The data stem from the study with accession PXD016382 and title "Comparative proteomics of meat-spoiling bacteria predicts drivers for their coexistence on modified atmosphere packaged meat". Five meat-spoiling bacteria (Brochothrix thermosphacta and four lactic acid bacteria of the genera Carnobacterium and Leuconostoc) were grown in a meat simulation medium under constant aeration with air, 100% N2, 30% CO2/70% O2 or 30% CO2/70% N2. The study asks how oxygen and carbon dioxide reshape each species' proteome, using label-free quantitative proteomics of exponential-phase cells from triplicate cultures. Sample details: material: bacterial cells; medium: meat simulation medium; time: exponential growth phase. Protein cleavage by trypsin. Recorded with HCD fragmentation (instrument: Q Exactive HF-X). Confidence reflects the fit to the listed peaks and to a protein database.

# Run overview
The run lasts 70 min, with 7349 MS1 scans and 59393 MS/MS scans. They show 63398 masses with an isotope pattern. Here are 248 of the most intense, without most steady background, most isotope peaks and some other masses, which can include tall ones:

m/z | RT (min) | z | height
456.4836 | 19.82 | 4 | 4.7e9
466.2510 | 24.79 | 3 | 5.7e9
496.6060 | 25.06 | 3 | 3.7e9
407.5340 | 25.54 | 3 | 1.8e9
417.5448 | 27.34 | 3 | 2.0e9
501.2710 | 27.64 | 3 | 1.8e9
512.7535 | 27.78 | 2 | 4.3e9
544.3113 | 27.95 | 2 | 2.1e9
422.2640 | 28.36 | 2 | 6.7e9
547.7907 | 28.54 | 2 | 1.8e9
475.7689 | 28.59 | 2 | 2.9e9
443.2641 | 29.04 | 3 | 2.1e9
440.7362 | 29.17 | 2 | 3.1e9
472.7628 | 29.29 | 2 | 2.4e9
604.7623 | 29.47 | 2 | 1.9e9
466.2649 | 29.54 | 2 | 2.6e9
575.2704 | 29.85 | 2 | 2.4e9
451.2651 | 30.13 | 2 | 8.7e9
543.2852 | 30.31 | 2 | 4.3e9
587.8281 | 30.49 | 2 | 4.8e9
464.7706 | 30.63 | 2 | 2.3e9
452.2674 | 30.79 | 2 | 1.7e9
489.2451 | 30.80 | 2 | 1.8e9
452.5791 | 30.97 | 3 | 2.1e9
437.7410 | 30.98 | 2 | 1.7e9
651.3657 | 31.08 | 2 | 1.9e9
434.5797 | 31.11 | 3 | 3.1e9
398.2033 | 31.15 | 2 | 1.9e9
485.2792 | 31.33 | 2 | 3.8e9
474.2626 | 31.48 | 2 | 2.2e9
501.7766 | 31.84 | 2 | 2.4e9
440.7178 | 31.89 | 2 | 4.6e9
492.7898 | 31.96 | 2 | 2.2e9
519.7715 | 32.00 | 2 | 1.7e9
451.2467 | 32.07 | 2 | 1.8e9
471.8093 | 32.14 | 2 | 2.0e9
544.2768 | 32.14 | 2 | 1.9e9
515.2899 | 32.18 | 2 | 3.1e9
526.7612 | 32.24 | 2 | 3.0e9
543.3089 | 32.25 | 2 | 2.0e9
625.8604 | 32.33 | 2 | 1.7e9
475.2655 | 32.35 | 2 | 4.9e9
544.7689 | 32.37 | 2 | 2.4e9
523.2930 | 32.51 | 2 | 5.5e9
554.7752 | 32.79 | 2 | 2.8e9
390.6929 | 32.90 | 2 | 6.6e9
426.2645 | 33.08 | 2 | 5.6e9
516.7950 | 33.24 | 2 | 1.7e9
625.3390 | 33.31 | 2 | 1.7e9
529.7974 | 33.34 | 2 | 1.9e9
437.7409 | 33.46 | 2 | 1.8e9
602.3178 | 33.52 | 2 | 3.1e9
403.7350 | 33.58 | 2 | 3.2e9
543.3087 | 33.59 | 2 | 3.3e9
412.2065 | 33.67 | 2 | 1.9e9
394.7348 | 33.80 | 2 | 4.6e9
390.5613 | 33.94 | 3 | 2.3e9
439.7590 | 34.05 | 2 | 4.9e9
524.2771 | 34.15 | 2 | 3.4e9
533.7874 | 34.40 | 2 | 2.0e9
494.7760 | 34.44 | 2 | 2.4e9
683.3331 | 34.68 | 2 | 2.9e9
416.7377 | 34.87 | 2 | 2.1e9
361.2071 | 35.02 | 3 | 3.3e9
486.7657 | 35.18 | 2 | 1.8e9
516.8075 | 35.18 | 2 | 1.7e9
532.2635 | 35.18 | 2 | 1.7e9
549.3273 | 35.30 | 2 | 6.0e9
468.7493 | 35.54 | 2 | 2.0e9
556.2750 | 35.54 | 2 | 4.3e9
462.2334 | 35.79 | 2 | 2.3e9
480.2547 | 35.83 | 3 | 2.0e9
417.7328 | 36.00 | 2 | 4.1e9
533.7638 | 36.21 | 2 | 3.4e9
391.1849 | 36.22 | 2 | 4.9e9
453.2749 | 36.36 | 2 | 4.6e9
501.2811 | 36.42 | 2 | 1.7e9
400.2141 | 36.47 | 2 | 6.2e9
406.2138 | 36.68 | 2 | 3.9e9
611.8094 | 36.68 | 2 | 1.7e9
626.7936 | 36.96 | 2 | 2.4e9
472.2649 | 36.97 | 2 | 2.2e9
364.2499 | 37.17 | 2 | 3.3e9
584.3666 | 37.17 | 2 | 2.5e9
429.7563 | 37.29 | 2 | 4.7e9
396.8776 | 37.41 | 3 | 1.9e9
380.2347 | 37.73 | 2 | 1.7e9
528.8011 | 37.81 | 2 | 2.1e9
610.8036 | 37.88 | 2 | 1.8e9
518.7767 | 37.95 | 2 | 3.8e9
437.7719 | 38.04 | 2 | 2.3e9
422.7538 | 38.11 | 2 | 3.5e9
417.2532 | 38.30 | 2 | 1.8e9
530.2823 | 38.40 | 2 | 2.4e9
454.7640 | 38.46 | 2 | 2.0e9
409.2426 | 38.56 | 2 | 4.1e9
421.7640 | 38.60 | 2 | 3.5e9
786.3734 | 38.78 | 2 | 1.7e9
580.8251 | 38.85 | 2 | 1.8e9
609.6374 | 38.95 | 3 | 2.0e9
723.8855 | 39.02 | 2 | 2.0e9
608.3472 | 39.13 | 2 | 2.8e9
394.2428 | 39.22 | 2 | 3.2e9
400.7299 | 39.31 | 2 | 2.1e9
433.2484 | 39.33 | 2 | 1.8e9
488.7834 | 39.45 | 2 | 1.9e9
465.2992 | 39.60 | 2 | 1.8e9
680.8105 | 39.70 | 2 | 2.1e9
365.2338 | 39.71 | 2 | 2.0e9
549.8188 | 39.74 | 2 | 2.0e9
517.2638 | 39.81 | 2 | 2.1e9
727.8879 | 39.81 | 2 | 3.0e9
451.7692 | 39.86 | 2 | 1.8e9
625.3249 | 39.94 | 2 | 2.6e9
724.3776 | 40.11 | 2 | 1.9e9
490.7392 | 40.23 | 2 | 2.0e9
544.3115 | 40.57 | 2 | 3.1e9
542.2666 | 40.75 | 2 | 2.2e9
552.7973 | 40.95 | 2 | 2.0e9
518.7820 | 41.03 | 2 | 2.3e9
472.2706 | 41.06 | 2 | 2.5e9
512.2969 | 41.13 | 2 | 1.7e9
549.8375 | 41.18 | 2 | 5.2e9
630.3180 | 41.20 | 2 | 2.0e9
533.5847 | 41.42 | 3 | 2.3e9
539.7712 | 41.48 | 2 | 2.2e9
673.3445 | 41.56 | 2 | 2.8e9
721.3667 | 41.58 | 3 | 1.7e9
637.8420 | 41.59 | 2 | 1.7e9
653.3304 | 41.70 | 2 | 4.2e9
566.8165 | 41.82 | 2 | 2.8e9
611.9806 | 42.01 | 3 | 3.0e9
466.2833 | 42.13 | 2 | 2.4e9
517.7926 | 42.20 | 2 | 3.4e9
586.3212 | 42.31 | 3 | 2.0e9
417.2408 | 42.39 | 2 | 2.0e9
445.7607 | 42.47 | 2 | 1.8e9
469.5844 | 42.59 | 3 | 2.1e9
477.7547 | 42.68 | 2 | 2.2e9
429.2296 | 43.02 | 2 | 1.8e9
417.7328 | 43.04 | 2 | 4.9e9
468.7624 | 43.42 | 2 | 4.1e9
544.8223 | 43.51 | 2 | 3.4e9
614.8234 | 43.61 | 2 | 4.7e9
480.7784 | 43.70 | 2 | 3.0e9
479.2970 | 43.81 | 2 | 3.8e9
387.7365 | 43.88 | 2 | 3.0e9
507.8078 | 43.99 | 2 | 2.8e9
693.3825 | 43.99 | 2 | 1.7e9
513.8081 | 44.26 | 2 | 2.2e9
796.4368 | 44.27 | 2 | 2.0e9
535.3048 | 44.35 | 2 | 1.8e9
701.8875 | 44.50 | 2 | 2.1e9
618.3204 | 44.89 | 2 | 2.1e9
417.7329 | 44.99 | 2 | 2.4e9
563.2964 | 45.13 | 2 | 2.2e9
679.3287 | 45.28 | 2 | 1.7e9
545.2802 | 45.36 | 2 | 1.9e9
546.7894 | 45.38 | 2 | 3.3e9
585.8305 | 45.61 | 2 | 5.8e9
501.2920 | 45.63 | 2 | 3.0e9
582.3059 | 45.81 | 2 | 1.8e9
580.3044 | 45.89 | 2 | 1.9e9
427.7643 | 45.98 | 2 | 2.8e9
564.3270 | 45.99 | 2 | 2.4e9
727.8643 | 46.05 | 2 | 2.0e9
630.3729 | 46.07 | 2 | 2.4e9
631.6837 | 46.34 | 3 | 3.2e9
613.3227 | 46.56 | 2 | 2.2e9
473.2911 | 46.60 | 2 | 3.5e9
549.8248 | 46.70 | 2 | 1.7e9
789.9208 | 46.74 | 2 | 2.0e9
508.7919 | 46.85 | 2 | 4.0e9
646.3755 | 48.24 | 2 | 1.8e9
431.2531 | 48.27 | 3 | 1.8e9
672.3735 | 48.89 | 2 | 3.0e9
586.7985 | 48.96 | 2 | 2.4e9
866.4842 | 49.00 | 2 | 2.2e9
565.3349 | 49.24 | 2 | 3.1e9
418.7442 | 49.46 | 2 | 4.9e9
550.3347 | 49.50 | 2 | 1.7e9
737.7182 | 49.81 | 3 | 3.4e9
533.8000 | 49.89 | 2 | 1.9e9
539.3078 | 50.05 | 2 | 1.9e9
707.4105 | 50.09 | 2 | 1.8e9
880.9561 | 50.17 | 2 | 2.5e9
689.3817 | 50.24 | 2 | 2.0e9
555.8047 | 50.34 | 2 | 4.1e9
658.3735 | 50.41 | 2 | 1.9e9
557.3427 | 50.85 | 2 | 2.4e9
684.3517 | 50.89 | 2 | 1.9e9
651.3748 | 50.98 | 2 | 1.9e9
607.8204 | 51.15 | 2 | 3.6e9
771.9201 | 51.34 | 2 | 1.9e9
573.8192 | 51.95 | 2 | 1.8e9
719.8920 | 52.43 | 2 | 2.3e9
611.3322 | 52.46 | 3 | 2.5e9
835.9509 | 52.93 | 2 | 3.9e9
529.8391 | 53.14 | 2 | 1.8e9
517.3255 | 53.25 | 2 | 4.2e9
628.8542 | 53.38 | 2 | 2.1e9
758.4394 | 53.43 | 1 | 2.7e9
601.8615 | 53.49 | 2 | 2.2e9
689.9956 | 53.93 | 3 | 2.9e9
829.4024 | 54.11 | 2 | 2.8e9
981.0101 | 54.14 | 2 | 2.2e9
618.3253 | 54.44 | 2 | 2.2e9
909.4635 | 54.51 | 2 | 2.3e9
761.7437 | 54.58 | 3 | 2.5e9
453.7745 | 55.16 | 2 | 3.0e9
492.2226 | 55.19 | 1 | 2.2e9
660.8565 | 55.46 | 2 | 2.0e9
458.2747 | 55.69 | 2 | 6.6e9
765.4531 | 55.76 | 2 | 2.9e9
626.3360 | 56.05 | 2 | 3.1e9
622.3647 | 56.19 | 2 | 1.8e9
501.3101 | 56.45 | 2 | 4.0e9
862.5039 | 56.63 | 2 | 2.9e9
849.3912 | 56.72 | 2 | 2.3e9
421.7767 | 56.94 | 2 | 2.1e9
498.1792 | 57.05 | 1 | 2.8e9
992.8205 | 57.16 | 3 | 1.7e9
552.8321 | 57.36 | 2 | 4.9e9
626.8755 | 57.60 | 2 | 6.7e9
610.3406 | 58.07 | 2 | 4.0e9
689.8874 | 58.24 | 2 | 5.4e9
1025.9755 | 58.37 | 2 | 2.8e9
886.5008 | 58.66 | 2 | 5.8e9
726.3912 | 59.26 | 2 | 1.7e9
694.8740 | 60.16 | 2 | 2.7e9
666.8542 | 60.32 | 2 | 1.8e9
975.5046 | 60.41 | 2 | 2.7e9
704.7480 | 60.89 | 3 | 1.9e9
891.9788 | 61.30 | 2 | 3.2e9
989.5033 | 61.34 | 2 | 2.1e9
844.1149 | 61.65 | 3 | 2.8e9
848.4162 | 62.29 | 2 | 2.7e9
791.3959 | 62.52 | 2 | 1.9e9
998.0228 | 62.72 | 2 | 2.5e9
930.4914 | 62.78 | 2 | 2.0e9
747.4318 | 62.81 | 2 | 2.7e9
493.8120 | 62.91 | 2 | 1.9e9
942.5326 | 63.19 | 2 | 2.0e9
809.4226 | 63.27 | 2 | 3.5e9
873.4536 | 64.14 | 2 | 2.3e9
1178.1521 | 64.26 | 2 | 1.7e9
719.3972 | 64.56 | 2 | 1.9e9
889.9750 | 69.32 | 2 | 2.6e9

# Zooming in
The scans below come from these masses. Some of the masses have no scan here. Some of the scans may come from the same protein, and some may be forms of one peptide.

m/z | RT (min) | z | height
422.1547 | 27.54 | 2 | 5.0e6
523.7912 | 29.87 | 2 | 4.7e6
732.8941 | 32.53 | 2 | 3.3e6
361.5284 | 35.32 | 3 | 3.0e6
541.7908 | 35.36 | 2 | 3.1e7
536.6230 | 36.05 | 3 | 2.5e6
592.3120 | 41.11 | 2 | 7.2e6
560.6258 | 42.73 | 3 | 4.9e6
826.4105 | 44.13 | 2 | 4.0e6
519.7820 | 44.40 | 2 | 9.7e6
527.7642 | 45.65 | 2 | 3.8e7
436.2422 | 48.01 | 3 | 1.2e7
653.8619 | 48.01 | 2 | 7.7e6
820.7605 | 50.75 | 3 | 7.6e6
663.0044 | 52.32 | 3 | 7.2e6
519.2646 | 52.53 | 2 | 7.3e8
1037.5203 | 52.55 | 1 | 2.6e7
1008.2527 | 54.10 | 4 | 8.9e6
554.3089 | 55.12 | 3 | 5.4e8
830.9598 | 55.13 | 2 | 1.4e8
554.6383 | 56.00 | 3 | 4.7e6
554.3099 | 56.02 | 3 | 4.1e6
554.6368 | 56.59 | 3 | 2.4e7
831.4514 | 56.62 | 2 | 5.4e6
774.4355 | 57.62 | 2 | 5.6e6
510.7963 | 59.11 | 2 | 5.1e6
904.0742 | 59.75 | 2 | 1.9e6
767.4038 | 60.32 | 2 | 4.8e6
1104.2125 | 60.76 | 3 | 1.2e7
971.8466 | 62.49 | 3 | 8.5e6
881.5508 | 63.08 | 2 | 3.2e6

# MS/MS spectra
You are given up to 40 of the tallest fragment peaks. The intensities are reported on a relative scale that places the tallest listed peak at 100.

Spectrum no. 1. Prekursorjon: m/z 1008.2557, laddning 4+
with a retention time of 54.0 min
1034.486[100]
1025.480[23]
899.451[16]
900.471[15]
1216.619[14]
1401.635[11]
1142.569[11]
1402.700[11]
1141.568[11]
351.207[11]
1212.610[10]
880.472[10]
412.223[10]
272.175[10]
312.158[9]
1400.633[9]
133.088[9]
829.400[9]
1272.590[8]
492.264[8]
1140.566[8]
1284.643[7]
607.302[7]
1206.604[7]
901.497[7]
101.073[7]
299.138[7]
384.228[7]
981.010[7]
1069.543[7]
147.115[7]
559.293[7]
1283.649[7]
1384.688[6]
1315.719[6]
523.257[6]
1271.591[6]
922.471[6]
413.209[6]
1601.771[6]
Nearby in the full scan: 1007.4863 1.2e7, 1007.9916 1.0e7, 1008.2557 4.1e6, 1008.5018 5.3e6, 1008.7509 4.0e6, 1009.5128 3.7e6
Candidate: unknown

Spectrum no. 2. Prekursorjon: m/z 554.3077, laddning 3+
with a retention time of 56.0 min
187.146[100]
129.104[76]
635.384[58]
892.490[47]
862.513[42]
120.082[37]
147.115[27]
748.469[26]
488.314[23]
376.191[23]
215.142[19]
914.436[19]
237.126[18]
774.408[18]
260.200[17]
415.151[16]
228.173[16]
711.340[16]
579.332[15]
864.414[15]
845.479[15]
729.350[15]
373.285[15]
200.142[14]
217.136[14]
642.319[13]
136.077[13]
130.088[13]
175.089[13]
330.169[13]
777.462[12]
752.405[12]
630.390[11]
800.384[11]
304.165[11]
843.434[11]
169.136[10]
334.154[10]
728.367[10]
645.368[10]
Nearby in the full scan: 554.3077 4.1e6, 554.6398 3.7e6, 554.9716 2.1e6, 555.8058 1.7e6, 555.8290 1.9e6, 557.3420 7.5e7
Candidate: KVPSDNSANLFDLIK (high)
Assigned peaks:
ion	m/z
y1	147.12
y2	260.20
y3	373.29
y3^2	187.15
y4	488.31
y5	635.38
y6	748.47
y7	862.51
b2	228.17
b7	728.37
y1-18	129.10
y1-17	130.09
y7-17	845.48
b7-17	711.34
internal LFD	376.19
imm F	120.08

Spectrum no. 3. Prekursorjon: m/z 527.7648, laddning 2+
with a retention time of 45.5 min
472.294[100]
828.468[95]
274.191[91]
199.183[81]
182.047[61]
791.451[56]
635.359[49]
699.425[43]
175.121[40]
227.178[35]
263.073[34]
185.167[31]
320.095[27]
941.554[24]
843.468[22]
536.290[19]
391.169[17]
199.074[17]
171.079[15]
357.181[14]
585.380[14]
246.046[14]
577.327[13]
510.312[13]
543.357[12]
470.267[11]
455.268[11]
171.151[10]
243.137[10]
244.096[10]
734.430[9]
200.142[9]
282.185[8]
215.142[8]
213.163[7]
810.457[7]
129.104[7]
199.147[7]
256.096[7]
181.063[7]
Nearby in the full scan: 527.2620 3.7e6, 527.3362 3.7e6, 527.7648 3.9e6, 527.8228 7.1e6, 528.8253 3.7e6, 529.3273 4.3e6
Candidate: DM[Oxidation]GVVFDVR selected as M+1 (high)
Assigned peaks:
ion	m/z
y1	175.12
y2	274.19
y4	536.29
y5	635.36
y6	734.43
y7	791.45
b2	263.07
b3	320.10
b2-64	199.07
b3-64	256.10

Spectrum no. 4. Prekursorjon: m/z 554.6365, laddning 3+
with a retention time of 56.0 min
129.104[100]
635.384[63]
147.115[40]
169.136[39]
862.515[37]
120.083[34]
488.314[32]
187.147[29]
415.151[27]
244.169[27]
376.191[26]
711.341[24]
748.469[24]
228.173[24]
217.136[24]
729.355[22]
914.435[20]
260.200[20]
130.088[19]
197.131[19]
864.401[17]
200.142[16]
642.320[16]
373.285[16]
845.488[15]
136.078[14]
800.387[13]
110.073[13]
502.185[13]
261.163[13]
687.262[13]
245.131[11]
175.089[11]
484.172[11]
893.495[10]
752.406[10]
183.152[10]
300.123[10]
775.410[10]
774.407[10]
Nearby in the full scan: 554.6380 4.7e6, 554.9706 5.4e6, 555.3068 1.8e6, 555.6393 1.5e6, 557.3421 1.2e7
Compared with scan 2, the neutral mass is about 0.99 Da heavier. Shared peaks include that scan's y1, y2, y3, y3^2, y4, y5, y6 and y7. Shifted by that mass: scan 2's b7 to 729.36.
Candidate: KVPSDN[Deamidated]SANLFDLIK (fairly high)
Assigned peaks:
ion	m/z
y1	147.12
y2	260.20
y3	373.29
y3^2	187.15
y4	488.31
y5	635.38
y6	748.47
y7	862.52
b2	228.17
b6	642.32
b7	729.36
b8	800.39
b9	914.44
y1-18	129.10
y1-17	130.09
y7-17	845.49
b7-18	711.34
internal VP-28	169.14
internal VP	197.13
internal LF	261.16
internal PSD	300.12
internal LFD	376.19
internal PSDN[Deamidated]	415.15
internal PSDN[Deamidated]S	502.19
imm F	120.08

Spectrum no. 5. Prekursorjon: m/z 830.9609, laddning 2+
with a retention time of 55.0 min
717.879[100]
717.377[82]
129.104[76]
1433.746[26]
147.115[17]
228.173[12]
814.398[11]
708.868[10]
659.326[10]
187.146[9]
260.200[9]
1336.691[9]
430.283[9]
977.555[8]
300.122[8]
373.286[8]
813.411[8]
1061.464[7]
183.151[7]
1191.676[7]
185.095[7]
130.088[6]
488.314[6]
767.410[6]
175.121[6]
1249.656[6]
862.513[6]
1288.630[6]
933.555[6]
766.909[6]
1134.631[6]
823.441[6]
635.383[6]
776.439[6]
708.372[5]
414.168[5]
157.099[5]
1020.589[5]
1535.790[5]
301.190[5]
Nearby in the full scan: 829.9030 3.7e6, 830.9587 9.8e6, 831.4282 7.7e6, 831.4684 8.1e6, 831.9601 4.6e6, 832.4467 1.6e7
The same neutral mass as scan 2, at another charge. Recurring here: that scan's b2, y1, y2, y3, y4, y5 and y7.
Candidate: KVPSDNSANLFDLIK (high)
Assigned peaks:
ion	m/z
y1	147.12
y2	260.20
y3	373.29
y4	488.31
y5	635.38
y7	862.51
y8	933.56
y9	1020.59
y10	1134.63
y11	1249.66
y12	1336.69
y13	1433.75
y13^2	717.38
y14^2	766.91
b2	228.17
b12	1288.63
y1-18	129.10
y1-17	130.09
y13-18^2	708.37
y13-17^2	708.87
internal PS-28	157.10
internal PS	185.10
internal PSD	300.12
internal PSDN	414.17
y13^2 13C	717.88
y14^2 13C	767.41

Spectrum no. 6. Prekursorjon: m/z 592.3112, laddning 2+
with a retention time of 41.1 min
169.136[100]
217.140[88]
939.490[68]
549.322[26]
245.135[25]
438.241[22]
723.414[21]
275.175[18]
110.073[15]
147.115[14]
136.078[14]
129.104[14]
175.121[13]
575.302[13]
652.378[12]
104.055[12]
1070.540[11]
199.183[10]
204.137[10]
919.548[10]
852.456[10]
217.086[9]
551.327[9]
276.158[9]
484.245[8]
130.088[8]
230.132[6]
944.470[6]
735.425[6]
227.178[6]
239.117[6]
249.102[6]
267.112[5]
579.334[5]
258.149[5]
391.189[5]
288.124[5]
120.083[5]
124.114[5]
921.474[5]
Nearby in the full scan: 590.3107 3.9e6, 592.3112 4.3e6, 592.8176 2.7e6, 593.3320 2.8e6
Candidate: LMSEATLYAGK (high)
Assigned peaks:
ion	m/z
y1	147.12
y2	204.14
y3	275.18
y4	438.24
y5	551.33
y6	652.38
y7	723.41
y8	852.46
y9	939.49
y10	1070.54
b2	245.14
y1-18	129.10
y1-17	130.09
y3-17	258.15
y9-18	921.47
a2	217.14
internal SE	217.09
internal SEA	288.12
imm M	104.06
imm Y	136.08

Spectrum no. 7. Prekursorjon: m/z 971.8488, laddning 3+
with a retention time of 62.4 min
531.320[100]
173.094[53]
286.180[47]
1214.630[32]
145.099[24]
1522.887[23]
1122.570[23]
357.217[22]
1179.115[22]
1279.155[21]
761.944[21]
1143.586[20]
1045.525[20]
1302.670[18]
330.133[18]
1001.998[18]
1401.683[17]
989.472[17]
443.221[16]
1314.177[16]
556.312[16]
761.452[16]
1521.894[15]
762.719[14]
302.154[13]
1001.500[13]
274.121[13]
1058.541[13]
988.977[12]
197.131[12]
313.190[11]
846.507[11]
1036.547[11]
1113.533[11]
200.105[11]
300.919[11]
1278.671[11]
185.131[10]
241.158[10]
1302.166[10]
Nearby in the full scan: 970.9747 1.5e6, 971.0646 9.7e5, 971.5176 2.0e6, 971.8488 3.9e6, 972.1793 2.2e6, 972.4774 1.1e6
Candidate: TALAQAIELSSAAHDWTNWTTIPSSLK selected as M+1 (fairly high)
Assigned peaks:
ion	m/z
y5	531.32
y8	846.51
y18^2	1001.50
y20^2	1122.57
y21^2	1179.12
y22^2	1214.63
y23^2	1278.67
y24^2	1314.18
b2	173.09
b3	286.18
b4	357.22
b6	556.31
a2	145.10
internal AL	185.13
internal AQ	200.11
internal LAQ	313.19
y18^2 13C	1002.00

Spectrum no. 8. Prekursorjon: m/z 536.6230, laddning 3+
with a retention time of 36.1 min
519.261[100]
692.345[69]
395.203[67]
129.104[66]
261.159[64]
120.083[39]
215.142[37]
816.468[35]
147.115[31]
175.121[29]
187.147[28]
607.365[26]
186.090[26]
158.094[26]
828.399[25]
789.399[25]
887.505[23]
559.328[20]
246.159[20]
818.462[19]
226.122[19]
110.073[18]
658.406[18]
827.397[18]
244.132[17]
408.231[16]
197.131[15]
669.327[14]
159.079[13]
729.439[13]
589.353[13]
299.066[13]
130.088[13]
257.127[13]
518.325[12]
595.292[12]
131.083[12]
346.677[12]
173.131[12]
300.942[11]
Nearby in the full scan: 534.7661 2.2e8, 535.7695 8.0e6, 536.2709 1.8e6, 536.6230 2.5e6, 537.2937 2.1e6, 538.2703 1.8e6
Candidate: LALHTAPNPPYQER selected as M+1 (fairly high)
Assigned peaks:
ion	m/z
y1	175.12
y4	595.29
y5	692.35
y5^2	346.68
y6	789.40
y6^2	395.20
b6	607.37
b8	818.46
y1-17	158.09
b6-18	589.35
imm H	110.07

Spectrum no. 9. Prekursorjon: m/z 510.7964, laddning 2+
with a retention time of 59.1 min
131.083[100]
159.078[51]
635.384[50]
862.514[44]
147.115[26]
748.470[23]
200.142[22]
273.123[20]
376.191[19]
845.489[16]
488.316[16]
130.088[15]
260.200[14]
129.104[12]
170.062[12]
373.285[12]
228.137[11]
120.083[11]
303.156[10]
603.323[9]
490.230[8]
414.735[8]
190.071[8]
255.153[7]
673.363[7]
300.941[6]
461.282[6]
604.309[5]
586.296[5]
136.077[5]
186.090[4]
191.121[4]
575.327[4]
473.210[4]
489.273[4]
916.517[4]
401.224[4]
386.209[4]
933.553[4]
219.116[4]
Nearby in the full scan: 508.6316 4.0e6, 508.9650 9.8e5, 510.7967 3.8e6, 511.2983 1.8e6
Against scan 2, this peptide measures about 640.32 Da lighter. Recurring here: scan 2's y1, y2, y3, y4, y5, y6 and y7.
Candidate: SANLFDLIK (high)
Assigned peaks:
ion	m/z
y1	147.12
y2	260.20
y3	373.29
y4	488.32
y5	635.38
y6	748.47
y7	862.51
y8	933.55
b2	159.08
b3	273.12
b4	386.21
y1-18	129.10
y1-17	130.09
y7-17	845.49
y8-17	916.52
a2	131.08
internal AN	186.09
internal NL-28	200.14
internal NL	228.14
internal LFD	376.19
internal LFDL	489.27
imm F	120.08

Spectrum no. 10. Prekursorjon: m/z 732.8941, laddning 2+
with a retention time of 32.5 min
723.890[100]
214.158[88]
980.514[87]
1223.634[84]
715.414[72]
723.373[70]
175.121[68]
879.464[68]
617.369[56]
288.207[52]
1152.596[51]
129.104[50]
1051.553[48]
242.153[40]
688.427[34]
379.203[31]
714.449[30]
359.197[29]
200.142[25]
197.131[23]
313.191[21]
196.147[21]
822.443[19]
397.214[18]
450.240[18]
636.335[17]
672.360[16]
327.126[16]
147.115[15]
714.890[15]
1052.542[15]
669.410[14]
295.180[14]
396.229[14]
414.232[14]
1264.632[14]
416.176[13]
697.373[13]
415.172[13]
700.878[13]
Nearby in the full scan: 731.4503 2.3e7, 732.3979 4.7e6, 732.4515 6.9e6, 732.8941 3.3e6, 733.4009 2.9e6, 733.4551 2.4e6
Candidate: QIATATGVSSSTVSR (high)
Assigned peaks:
ion	m/z
y1	175.12
y6	636.34
y7	723.37
y8	822.44
y9	879.46
y10	980.51
y11	1051.55
y12	1152.60
y13	1223.63
b2	242.15
b3	313.19
b3-18	295.18
b4-18	396.23
b4-17	397.21
a2	214.16
precursor-18^2	723.89

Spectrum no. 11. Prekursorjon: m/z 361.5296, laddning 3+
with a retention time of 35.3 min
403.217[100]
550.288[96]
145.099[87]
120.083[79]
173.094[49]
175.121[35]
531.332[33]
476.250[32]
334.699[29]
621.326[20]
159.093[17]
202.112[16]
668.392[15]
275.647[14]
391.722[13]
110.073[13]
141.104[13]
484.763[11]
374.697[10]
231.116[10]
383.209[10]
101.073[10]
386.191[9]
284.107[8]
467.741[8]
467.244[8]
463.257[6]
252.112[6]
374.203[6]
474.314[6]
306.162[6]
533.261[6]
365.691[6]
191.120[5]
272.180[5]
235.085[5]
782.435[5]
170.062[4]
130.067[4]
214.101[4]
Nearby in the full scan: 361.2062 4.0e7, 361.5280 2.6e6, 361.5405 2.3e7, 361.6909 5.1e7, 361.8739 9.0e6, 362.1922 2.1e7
Candidate: DALGETLHAR (low)
Assigned peaks:
ion	m/z
y1	175.12
y3	383.21
imm H	110.07

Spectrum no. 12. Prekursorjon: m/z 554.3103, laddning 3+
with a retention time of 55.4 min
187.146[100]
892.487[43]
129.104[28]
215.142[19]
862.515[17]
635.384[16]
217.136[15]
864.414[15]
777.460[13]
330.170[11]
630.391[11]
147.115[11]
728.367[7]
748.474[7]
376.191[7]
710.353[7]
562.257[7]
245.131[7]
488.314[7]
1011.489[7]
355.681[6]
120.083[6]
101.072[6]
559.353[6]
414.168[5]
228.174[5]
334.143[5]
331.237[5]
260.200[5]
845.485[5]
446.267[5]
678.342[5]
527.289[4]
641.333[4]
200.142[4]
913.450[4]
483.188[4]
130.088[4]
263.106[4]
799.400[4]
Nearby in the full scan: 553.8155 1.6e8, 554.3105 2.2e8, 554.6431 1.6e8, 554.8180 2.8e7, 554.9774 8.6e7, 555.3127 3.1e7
The same neutral mass as scan 5, at another charge and at about the same time. The peaks in common include scan 5's b2, y1, y2, y4, y5 and y7.
Candidate: KVPSDNSANLFDLIK (high)
Assigned peaks:
ion	m/z
y1	147.12
y2	260.20
y3^2	187.15
y4	488.31
y5	635.38
y6	748.47
y7	862.52
b2	228.17
b5	527.29
b6	641.33
b7	728.37
b8	799.40
b9	913.45
y1-18	129.10
y1-17	130.09
y7-17	845.49
b7-18	710.35
b7-18^2	355.68
internal FD	263.11
internal LFD	376.19
internal PSDN	414.17
imm F	120.08
Further peaks fit a co-eluting peptide: TLDFALDIAK, charge 2, m/z 553.82; its peaks: b2 215.14, b3 330.17, y3 331.24, y4 446.27, y5 559.35, y6 630.39, y7 777.46, y8 892.49

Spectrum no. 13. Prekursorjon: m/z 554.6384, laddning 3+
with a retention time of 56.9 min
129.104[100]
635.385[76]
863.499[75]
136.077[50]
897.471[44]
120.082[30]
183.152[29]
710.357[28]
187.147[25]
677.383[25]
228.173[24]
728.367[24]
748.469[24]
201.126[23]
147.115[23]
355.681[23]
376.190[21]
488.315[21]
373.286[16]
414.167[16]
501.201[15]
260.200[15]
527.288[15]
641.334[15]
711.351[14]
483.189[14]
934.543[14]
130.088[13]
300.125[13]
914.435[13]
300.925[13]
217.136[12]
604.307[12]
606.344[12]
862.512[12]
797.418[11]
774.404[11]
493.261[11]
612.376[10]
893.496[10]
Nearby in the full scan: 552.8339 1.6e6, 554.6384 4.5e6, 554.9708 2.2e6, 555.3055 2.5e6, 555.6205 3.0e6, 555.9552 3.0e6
The same precursor as scan 4. A modification may sit on another residue here, which would move the fragments between the two sites. The peaks in common include scan 4's b9, y1, y2, y3, y3^2, y4, y5 and y6.
Candidate: KVPSDNSAN[Deamidated]LFDLIK (high)
Assigned peaks:
ion	m/z
y1	147.12
y2	260.20
y3	373.29
y3^2	187.15
y4	488.32
y5	635.39
y6	748.47
y7	863.50
y8	934.54
b2	228.17
b5	527.29
b6	641.33
b7	728.37
b9	914.44
y1-18	129.10
y1-17	130.09
b7-18	710.36
b7-18^2	355.68
internal PSD	300.13
internal N[Deamidated]LF	376.19
internal PSDN	414.17
internal PSDNS	501.20
imm F	120.08

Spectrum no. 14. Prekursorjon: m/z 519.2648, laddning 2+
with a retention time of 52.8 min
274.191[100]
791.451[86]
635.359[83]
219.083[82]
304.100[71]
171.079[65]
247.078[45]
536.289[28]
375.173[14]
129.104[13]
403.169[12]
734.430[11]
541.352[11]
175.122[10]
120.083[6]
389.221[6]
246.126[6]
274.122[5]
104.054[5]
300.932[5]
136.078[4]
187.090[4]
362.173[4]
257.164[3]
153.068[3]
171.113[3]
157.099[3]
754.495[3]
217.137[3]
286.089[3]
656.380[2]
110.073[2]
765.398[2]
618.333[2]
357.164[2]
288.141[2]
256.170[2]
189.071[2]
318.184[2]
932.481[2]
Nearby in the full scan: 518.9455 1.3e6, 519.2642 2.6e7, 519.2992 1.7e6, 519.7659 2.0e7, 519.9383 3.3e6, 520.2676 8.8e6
Candidate: DMGVVFDVR (high)
Assigned peaks:
ion	m/z
y1	175.12
y2	274.19
y3	389.22
y4	536.29
y5	635.36
y5^2	318.18
y6	734.43
y7	791.45
b2	247.08
b3	304.10
b4	403.17
y2-17	257.16
y5-17	618.33
b3-18	286.09
a2	219.08
a4	375.17
internal GV-28	129.10
internal GV	157.10
internal MG	189.07
internal GVV	256.17
internal MGV	288.14
internal VFD	362.17
imm M	104.05
imm F	120.08

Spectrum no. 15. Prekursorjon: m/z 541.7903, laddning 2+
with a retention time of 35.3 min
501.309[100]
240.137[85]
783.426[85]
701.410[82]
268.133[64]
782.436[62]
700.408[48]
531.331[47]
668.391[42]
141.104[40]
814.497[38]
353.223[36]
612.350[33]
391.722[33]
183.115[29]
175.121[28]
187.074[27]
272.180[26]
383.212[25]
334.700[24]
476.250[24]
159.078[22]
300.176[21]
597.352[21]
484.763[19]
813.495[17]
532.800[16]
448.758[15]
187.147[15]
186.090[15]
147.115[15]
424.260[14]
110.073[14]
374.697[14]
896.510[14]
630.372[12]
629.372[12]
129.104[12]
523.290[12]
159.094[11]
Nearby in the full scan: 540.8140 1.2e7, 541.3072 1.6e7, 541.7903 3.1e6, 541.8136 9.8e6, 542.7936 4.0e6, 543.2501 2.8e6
Candidate: DALGETLHAR (high)
Assigned peaks:
ion	m/z
y1	175.12
y3	383.21
y5	597.35
y7	783.43
y8	896.51
y8^2	448.76
b2	187.07
a2	159.08
imm H	110.07

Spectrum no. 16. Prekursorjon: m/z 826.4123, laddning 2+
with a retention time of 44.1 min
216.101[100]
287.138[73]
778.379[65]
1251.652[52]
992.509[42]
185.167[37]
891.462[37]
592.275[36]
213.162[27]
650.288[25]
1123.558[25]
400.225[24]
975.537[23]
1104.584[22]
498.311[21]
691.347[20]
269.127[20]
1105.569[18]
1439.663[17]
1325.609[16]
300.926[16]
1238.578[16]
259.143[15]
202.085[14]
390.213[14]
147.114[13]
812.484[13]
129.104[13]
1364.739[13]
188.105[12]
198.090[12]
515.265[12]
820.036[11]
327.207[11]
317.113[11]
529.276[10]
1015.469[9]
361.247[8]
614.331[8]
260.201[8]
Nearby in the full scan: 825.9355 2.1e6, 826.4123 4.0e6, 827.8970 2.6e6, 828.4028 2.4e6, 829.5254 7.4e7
Candidate: VLNSDMTLSVSDNTR (high)
Assigned peaks:
ion	m/z
y3	390.21
y5	592.28
y6	691.35
y7	778.38
y8	891.46
y9	992.51
y10	1123.56
y11	1238.58
y12	1325.61
y13	1439.66
b2	213.16
b3	327.21
y2-17	259.14
a2	185.17
internal NT-28	188.11
internal NT-18	198.09
internal NS	202.09
internal NT	216.10
internal NSD	317.11

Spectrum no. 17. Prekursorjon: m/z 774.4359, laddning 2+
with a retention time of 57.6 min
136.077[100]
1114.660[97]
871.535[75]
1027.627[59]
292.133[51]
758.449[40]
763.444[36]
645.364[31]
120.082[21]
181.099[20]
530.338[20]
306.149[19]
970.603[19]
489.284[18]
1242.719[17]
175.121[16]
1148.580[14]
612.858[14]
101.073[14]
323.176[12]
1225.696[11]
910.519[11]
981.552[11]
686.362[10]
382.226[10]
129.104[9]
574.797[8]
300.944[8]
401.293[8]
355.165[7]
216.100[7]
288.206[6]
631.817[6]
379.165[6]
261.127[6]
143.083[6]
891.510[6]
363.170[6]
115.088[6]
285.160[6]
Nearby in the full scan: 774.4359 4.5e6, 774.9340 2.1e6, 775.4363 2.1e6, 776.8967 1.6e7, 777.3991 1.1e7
Candidate: AAYQSGVLIDEIIR (high)
Assigned peaks:
ion	m/z
y1	175.12
y2	288.21
y3	401.29
y4	530.34
y5	645.36
y6	758.45
y7	871.54
y8	970.60
y9	1027.63
y10	1114.66
y11	1242.72
b2	143.08
b3	306.15
y11-17	1225.70
y11-18^2	612.86
a2	115.09
internal QS	216.10
internal YQ	292.13
internal AYQ	363.17
internal YQS	379.17
imm Q	101.07
imm Y	136.08

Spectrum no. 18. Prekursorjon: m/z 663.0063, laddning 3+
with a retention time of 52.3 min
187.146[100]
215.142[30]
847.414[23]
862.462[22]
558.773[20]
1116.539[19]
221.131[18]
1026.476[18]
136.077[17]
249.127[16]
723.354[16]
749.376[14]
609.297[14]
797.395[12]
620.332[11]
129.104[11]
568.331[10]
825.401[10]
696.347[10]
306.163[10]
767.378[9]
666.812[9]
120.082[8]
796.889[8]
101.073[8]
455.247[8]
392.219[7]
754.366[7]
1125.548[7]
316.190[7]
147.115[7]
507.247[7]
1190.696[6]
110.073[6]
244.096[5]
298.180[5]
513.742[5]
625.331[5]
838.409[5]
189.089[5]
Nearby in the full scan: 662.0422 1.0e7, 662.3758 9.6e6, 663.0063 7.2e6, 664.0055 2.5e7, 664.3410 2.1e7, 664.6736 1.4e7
Candidate: HIGFIGGDNDVLELDGTSK (high)
Assigned peaks:
ion	m/z
y1	147.12
y4	392.22
y5	507.25
y6	620.33
y7	749.38
y8	862.46
b4	455.25
b5	568.33
b10	1026.48
b10^2	513.74
b11	1125.55
y1-18	129.10
imm H	110.07
imm F	120.08

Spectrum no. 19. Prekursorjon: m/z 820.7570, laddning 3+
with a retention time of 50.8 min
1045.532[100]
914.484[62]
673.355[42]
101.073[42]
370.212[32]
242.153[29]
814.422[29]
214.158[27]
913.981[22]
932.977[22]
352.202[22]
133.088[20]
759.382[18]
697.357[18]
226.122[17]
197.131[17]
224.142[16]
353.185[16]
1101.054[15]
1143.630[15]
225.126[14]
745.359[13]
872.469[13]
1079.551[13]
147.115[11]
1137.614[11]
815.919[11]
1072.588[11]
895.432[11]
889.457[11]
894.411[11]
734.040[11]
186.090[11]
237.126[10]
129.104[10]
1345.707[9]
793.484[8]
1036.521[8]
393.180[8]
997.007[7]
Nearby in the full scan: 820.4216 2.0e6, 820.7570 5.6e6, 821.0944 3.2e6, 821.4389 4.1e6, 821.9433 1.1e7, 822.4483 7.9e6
Candidate: QLQPQSFIGDWRPETGSQGTVK selected as M+1 (fairly high)
Assigned peaks:
ion	m/z
y1	147.12
y12	1345.71
y12^2	673.36
y14^2	759.38
y15^2	815.92
y16^2	889.46
y17^2	932.98
y18^2	997.01
y19^2	1045.53
y19^3	697.36
b2	242.15
b3	370.21
y1-18	129.10
y19-18^2	1036.52
y20-17^2	1101.05
b2-18	224.14
b2-17	225.13
b3-18	352.20
b3-17	353.19
a1	101.07
a2	214.16
precursor-18^3	814.42
internal QG	186.09
internal QP	226.12

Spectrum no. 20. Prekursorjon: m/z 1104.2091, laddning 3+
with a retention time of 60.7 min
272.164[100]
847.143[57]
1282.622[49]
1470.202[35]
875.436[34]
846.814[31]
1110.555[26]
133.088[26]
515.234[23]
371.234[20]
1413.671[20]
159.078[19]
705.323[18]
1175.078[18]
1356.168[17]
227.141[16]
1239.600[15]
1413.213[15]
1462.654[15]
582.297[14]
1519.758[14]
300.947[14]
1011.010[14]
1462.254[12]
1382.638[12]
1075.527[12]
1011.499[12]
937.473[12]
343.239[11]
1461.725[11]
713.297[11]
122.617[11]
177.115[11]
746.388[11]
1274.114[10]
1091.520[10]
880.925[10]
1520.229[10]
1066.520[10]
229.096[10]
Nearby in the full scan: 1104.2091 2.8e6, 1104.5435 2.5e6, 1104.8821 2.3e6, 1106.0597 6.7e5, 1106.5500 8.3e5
Candidate: SALVNNFSQEAQFLIQHYQTDGISEENAR selected as M+1 (medium); alternatively SALVNN[Deamidated]FSQEAQFLIQHYQTDGISEENAR (very low)
Assigned peaks for the leading candidate:
ion	m/z
y6	705.32
y8	875.44
y10	1091.52
y12	1382.64
y15^2	880.93
y16^2	937.47
y17^2	1011.01
y19^2	1110.56
y20^2	1175.08
y22^2	1282.62
y23^2	1356.17
y25^2	1470.20
b2	159.08
b3	272.16
b4	371.23
b7	746.39
y18-17^2	1066.52
y22-17^2	1274.11
b6-17	582.30
a4	343.24
internal NN	229.10

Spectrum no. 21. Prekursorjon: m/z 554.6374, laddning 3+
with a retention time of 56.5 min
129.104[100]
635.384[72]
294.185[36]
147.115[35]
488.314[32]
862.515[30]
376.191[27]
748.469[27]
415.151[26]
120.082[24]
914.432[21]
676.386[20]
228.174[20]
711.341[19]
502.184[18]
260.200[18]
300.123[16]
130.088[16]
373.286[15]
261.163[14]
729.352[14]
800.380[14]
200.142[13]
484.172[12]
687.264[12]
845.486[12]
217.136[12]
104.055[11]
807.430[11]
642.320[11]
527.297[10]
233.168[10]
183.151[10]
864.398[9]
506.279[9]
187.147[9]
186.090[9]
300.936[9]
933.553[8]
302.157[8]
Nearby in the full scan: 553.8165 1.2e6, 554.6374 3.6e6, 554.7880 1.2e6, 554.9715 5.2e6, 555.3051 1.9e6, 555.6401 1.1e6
Same precursor as scan 4. The peaks in common include that scan's y1, y2, y3, y3^2, y4, y5, y6 and y7.
Candidate: KVPSDN[Deamidated]SANLFDLIK (high)
Assigned peaks:
ion	m/z
y1	147.12
y2	260.20
y3	373.29
y3^2	187.15
y4	488.31
y5	635.38
y6	748.47
y7	862.52
y8	933.55
b2	228.17
b6	642.32
b7	729.35
b9	914.43
y1-18	129.10
y1-17	130.09
y7-17	845.49
b7-18	711.34
internal AN	186.09
internal LF-28	233.17
internal LF	261.16
internal PSD	300.12
internal LFD	376.19
internal PSDN[Deamidated]	415.15
internal PSDN[Deamidated]S	502.18
imm F	120.08

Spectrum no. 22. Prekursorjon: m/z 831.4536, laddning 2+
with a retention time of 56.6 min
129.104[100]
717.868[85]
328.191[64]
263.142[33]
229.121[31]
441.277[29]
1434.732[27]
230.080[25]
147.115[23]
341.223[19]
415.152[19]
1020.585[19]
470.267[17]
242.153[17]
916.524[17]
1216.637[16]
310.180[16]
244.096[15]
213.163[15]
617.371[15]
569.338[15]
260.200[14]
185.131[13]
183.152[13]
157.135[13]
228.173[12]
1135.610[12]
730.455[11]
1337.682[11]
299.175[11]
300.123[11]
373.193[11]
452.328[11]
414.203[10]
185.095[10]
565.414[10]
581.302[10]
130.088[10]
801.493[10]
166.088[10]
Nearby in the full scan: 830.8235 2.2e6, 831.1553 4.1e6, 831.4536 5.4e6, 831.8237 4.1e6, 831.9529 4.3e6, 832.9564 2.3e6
Same neutral mass as scan 13, at another charge and at about the same time. A modification may sit on another residue here, which would move the fragments between the two sites. The peaks in common include that scan's b2, y1 and y2.
Candidate: KVPSDN[Deamidated]SANLFDLIK (fairly high)
Assigned peaks:
ion	m/z
y1	147.12
y2	260.20
y9	1020.59
y10	1135.61
y12	1337.68
y13	1434.73
y13^2	717.87
b2	228.17
y1-18	129.10
y1-17	130.09
y5-18	617.37
y6-18	730.46
y8-17	916.52
internal ANL	299.18
internal PSD	300.12
internal PSDN[Deamidated]	415.15

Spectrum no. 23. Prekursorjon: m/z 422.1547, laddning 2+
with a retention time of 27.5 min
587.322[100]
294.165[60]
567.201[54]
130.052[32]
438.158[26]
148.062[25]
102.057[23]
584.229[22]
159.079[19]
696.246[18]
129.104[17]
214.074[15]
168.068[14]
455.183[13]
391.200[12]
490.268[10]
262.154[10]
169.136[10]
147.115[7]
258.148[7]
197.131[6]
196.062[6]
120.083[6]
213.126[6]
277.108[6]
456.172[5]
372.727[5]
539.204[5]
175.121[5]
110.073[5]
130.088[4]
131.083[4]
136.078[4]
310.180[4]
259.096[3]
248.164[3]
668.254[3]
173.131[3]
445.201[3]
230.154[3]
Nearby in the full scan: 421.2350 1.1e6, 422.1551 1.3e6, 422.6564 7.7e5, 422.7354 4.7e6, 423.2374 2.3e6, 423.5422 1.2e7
Candidate: not identified

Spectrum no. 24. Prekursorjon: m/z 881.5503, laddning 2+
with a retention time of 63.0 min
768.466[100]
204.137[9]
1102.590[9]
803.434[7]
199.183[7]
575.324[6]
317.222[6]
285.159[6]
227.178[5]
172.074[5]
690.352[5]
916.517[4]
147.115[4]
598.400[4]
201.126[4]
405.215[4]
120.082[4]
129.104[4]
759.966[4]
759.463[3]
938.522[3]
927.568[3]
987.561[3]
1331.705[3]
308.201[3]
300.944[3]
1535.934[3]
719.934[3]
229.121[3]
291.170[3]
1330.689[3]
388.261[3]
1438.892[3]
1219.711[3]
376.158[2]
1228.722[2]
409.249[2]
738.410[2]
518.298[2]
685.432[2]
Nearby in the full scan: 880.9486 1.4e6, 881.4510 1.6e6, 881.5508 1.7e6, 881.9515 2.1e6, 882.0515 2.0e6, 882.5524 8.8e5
Candidate: IIPPLTTVELSPLALGK (high)
Assigned peaks:
ion	m/z
y1	147.12
y2	204.14
y3	317.22
y4	388.26
y6	598.40
y7	685.43
y9	927.57
y12	1228.72
y14^2	719.93
y15	1535.93
y15^2	768.47
b2	227.18
y1-18	129.10
y15-18^2	759.46
a2	199.18
internal TV	201.13
internal VE	229.12
internal IPP	308.20
internal PPLT	409.25
y15-18^2 13C	759.97

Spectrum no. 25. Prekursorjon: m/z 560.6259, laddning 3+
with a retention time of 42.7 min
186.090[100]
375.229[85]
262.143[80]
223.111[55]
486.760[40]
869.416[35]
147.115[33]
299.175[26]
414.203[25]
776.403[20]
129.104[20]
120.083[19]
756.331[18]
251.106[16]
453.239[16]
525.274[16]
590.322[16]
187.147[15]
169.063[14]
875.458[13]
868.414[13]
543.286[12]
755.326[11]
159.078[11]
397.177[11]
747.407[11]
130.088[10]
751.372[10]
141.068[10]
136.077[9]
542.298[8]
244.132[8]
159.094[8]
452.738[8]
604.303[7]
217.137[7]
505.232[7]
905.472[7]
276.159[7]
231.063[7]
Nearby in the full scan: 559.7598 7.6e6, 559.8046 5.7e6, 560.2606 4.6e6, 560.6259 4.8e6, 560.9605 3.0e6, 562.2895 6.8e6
Candidate: GENYRPVIFVNDEK (fairly high)
Assigned peaks:
ion	m/z
y1	147.12
y2	276.16
y4	505.23
y5	604.30
y6	751.37
y12^2	747.41
y1-18	129.10
y1-17	130.09
b2-18	169.06
a2	159.08
imm F	120.08
imm Y	136.08

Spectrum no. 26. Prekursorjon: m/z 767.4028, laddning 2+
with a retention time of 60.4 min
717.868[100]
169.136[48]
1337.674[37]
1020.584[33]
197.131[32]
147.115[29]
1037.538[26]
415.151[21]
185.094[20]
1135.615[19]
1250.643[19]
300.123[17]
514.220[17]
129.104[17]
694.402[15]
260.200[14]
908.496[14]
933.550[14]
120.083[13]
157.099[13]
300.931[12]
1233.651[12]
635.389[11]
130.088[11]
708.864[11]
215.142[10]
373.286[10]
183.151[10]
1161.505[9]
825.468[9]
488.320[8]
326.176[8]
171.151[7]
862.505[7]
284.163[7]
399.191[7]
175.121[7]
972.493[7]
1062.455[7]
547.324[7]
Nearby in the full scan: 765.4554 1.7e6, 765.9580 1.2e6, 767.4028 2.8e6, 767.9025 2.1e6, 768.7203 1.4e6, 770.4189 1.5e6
Against scan 4, this peptide measures about 128.10 Da lighter. Recurring here: that scan's y1, y2, y3, y4, y5 and y7. Moved by the same mass: scan 4's b6 to 514.22 (b5 here).
Candidate: VPSDN[Deamidated]SANLFDLIK (high)
Assigned peaks:
ion	m/z
y1	147.12
y2	260.20
y3	373.29
y4	488.32
y5	635.39
y7	862.51
y8	933.55
y9	1020.58
y10	1135.62
y11	1250.64
y12	1337.67
y13^2	717.87
b2	197.13
b3	284.16
b4	399.19
b5	514.22
y1-18	129.10
y1-17	130.09
y13-18^2	708.86
a2	169.14
internal PS-28	157.10
internal PS	185.09
internal PSD	300.12
internal PSDN[Deamidated]	415.15
imm F	120.08

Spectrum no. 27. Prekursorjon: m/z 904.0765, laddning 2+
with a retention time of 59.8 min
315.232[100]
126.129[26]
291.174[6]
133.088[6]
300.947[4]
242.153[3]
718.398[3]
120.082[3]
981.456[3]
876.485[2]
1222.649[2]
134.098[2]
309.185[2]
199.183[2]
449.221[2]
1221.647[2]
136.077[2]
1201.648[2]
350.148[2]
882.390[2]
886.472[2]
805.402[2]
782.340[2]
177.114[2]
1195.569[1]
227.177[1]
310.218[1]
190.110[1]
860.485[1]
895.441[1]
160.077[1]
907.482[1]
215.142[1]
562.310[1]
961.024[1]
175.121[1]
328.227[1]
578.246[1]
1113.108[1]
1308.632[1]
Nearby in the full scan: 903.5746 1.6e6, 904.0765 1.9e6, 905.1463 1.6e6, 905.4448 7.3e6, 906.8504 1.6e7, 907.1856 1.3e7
Candidate: no peptide assigned

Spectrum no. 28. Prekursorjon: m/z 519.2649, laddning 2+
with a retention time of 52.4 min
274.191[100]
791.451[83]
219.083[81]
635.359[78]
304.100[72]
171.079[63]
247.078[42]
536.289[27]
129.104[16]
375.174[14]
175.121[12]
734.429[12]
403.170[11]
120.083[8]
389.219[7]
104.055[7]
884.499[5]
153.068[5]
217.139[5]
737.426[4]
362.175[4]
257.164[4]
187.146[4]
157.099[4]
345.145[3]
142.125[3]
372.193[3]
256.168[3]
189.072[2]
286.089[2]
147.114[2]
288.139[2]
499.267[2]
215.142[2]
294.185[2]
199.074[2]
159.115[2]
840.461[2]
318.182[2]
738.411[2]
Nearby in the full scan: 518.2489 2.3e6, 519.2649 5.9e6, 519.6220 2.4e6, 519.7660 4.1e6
The same precursor as scan 14 and at about the same time. Shared peaks include scan 14's y1, y2, y3, y4, y5, y5^2, y6 and y7.
Candidate: DMGVVFDVR (high)
Assigned peaks:
ion	m/z
y1	175.12
y2	274.19
y3	389.22
y4	536.29
y5	635.36
y5^2	318.18
y6	734.43
y7	791.45
b2	247.08
b3	304.10
b4	403.17
y2-17	257.16
y3-17	372.19
b3-18	286.09
a2	219.08
a4	375.17
internal GV-28	129.10
internal GV	157.10
internal MG	189.07
internal GVV	256.17
internal MGV	288.14
internal VFD	362.18
imm M	104.06
imm F	120.08

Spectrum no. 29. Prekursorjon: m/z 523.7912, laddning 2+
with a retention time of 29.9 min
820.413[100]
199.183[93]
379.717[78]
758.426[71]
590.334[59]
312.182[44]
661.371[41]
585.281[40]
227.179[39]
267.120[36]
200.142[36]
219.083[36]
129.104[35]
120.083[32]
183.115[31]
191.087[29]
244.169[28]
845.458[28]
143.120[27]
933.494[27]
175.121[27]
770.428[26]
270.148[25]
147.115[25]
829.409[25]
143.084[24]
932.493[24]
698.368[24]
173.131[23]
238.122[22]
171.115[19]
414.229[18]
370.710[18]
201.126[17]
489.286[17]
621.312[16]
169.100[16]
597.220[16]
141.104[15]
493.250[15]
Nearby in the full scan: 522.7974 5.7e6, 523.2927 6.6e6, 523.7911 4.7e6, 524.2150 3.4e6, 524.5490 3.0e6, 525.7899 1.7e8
Candidate: LSSPATLNSR selected as M+1 (fairly high)
Assigned peaks:
ion	m/z
y1	175.12
y4	489.29
y5	590.33
y6	661.37
y7	758.43
y7^2	379.72
y8	845.46
y9	932.49
b2	201.13
y7-18^2	370.71
y8-18^2	414.23
b2-18	183.12
b3-18	270.15
a2	173.13
y9 13C	933.49

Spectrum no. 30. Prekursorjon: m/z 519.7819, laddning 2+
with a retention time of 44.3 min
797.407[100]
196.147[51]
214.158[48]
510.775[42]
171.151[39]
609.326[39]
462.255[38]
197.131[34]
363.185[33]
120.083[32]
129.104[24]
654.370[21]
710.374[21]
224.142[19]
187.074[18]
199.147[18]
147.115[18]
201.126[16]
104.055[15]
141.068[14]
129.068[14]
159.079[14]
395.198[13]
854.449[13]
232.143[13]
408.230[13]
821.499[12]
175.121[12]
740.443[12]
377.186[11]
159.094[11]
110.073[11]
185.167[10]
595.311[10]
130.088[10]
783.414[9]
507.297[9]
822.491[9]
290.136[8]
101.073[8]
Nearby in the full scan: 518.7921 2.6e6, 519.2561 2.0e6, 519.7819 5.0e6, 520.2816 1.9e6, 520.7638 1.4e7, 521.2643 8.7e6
Candidate: QISTFVMGR (high)
Assigned peaks:
ion	m/z
y1	175.12
y2	232.14
y3	363.19
y4	462.26
y5	609.33
y6	710.37
y7	797.41
b2-18	224.14
a1	101.07
a2	214.16
precursor-18^2	510.78
internal IS	201.13
imm M	104.06
imm F	120.08
Further peaks fit a co-eluting peptide: ADAEFVNFK, charge 2, m/z 520.76; its peaks: y1 147.12, b2 187.07, y3 408.23, y4 507.30, y5 654.37, y6 783.41, y7 854.45

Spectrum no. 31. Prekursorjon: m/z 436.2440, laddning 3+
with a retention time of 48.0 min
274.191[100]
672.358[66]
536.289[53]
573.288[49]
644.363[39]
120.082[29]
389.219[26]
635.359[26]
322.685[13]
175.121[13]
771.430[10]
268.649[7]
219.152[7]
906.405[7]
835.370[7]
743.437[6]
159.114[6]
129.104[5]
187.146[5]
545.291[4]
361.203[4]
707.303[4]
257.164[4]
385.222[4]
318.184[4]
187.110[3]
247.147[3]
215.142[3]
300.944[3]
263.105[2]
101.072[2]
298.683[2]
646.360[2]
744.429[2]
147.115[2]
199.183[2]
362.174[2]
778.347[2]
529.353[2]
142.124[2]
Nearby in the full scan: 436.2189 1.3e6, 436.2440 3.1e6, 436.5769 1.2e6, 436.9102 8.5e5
Relative to scan 28, this peptide measures about 269.19 Da heavier. Shared peaks include scan 28's y1, y2, y3, y4, y5 and y5^2. Moved by the same mass: scan 28's b3 to 573.29 (b5 here), b4 to 672.36 (b6 here).
Candidate: LRDMGVVFDVR (high)
Assigned peaks:
ion	m/z
y1	175.12
y2	274.19
y3	389.22
y4	536.29
y4^2	268.65
y5	635.36
y5^2	318.18
b3	385.22
b5	573.29
b6	672.36
b7	771.43
y2-17	257.16
a5	545.29
a6	644.36
a7	743.44
internal VF-28	219.15
internal VF	247.15
internal FD	263.11
internal VFD	362.17
imm F	120.08

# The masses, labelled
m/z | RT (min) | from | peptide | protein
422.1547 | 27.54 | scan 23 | unlabelled | -
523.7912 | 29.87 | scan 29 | LSSPATLNSR selected as M+1 | Trypsin (P00761) of Sus scrofa, a contaminant
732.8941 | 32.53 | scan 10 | QIATATGVSSSTVSR | HTH lacI-type domain-containing protein (A0ABM9V9J7)
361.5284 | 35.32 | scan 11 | DALGETLHAR (only a guess) | VIT family protein (A0ABM9V5X9), if the peptide is right
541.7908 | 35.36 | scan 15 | DALGETLHAR | VIT family protein (A0ABM9V5X9)
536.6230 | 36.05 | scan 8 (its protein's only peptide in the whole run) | LALHTAPNPPYQER selected as M+1 | msrA (rests on one peptide)
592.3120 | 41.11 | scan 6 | LMSEATLYAGK | Dihydrofolate reductase (A0A9Q3SXA7)
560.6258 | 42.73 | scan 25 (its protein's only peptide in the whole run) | GENYRPVIFVNDEK | msrA (rests on one peptide)
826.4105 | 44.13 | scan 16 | VLNSDMTLSVSDNTR | HTH lacI-type domain-containing protein (A0ABM9V9J7)
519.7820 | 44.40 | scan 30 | QISTFVMGR | Dihydrofolate reductase (A0A9Q3SXA7)
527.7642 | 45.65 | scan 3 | DM[Oxidation]GVVFDVR selected as M+1 | PTS system mannose-specific EIIAB component (A0ABP2B7J4)
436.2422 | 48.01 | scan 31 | LRDMGVVFDVR | PTS system mannose-specific EIIAB component (A0ABP2B7J4)
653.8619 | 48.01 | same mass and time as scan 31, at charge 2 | LRDMGVVFDVR | PTS system mannose-specific EIIAB component (A0ABP2B7J4)
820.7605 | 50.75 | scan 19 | QLQPQSFIGDWRPETGSQGTVK selected as M+1 | HTH lacI-type domain-containing protein (A0ABM9V9J7)
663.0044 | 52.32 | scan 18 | HIGFIGGDNDVLELDGTSK | HTH lacI-type domain-containing protein (A0ABM9V9J7)
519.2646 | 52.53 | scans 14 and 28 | DMGVVFDVR | PTS system mannose-specific EIIAB component (A0ABP2B7J4)
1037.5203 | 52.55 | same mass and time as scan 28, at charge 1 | DMGVVFDVR | PTS system mannose-specific EIIAB component (A0ABP2B7J4)
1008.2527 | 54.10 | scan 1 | unlabelled | -
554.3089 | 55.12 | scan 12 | KVPSDNSANLFDLIK | PTS system mannose-specific EIIAB component (A0ABP2B7J4)
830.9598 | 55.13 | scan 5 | KVPSDNSANLFDLIK | PTS system mannose-specific EIIAB component (A0ABP2B7J4)
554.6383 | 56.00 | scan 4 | KVPSDN[Deamidated]SANLFDLIK | PTS system mannose-specific EIIAB component (A0ABP2B7J4)
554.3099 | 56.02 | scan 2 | KVPSDNSANLFDLIK | PTS system mannose-specific EIIAB component (A0ABP2B7J4)
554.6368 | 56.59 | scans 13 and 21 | KVPSDN[Deamidated]SANLFDLIK | PTS system mannose-specific EIIAB component (A0ABP2B7J4)
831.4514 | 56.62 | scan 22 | KVPSDN[Deamidated]SANLFDLIK | PTS system mannose-specific EIIAB component (A0ABP2B7J4)
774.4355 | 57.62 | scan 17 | AAYQSGVLIDEIIR | HTH lacI-type domain-containing protein (A0ABM9V9J7)
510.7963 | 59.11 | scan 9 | SANLFDLIK | PTS system mannose-specific EIIAB component (A0ABP2B7J4)
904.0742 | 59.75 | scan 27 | unlabelled | -
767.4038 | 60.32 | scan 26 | VPSDN[Deamidated]SANLFDLIK | PTS system mannose-specific EIIAB component (A0ABP2B7J4)
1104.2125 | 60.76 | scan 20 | SALVNNFSQEAQFLIQHYQTDGISEENAR selected as M+1 (uncertain) | VIT family protein (A0ABM9V5X9)
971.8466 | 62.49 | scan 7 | TALAQAIELSSAAHDWTNWTTIPSSLK selected as M+1 | HTH lacI-type domain-containing protein (A0ABM9V9J7)
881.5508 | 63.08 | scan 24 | IIPPLTTVELSPLALGK | HTH lacI-type domain-containing protein (A0ABM9V9J7)

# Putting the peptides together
- Scans 2, 3, 4, 5, 9, 12, 13, 14, 21, 22, 26, 28 and 31: 5 peptides of PTS system mannose-specific EIIAB component (C122C_1463, A0ABP2B7J4). These scans cover residues 286-311 of its 316 residues.
- Scans 6 and 30: 2 peptides of Dihydrofolate reductase (KIJ12_01125, A0A9Q3SXA7). These scans cover residues 43-51 and 60-70 of its 177 residues.
- Scans 7, 10, 16, 17, 18, 19 and 24: 7 peptides of HTH lacI-type domain-containing protein (C122C_1101, A0ABM9V9J7). These scans cover residues 6-35, 89-102, 176-194, 213-234 and 285-328 of its 336 residues.
- Scans 8 and 25: 2 peptides of Peptide methionine sulfoxide reductase MsrA (msrA, A0ABP2B5C3). These scans cover residues 84-97 and 184-197 of its 273 residues.
- Scans 15 and 20: 2 peptides of VIT family protein (C122C_0151, A0ABM9V5X9). These scans cover residues 82-110 and 120-129 of its 224 residues. Scan 11 may belong here too.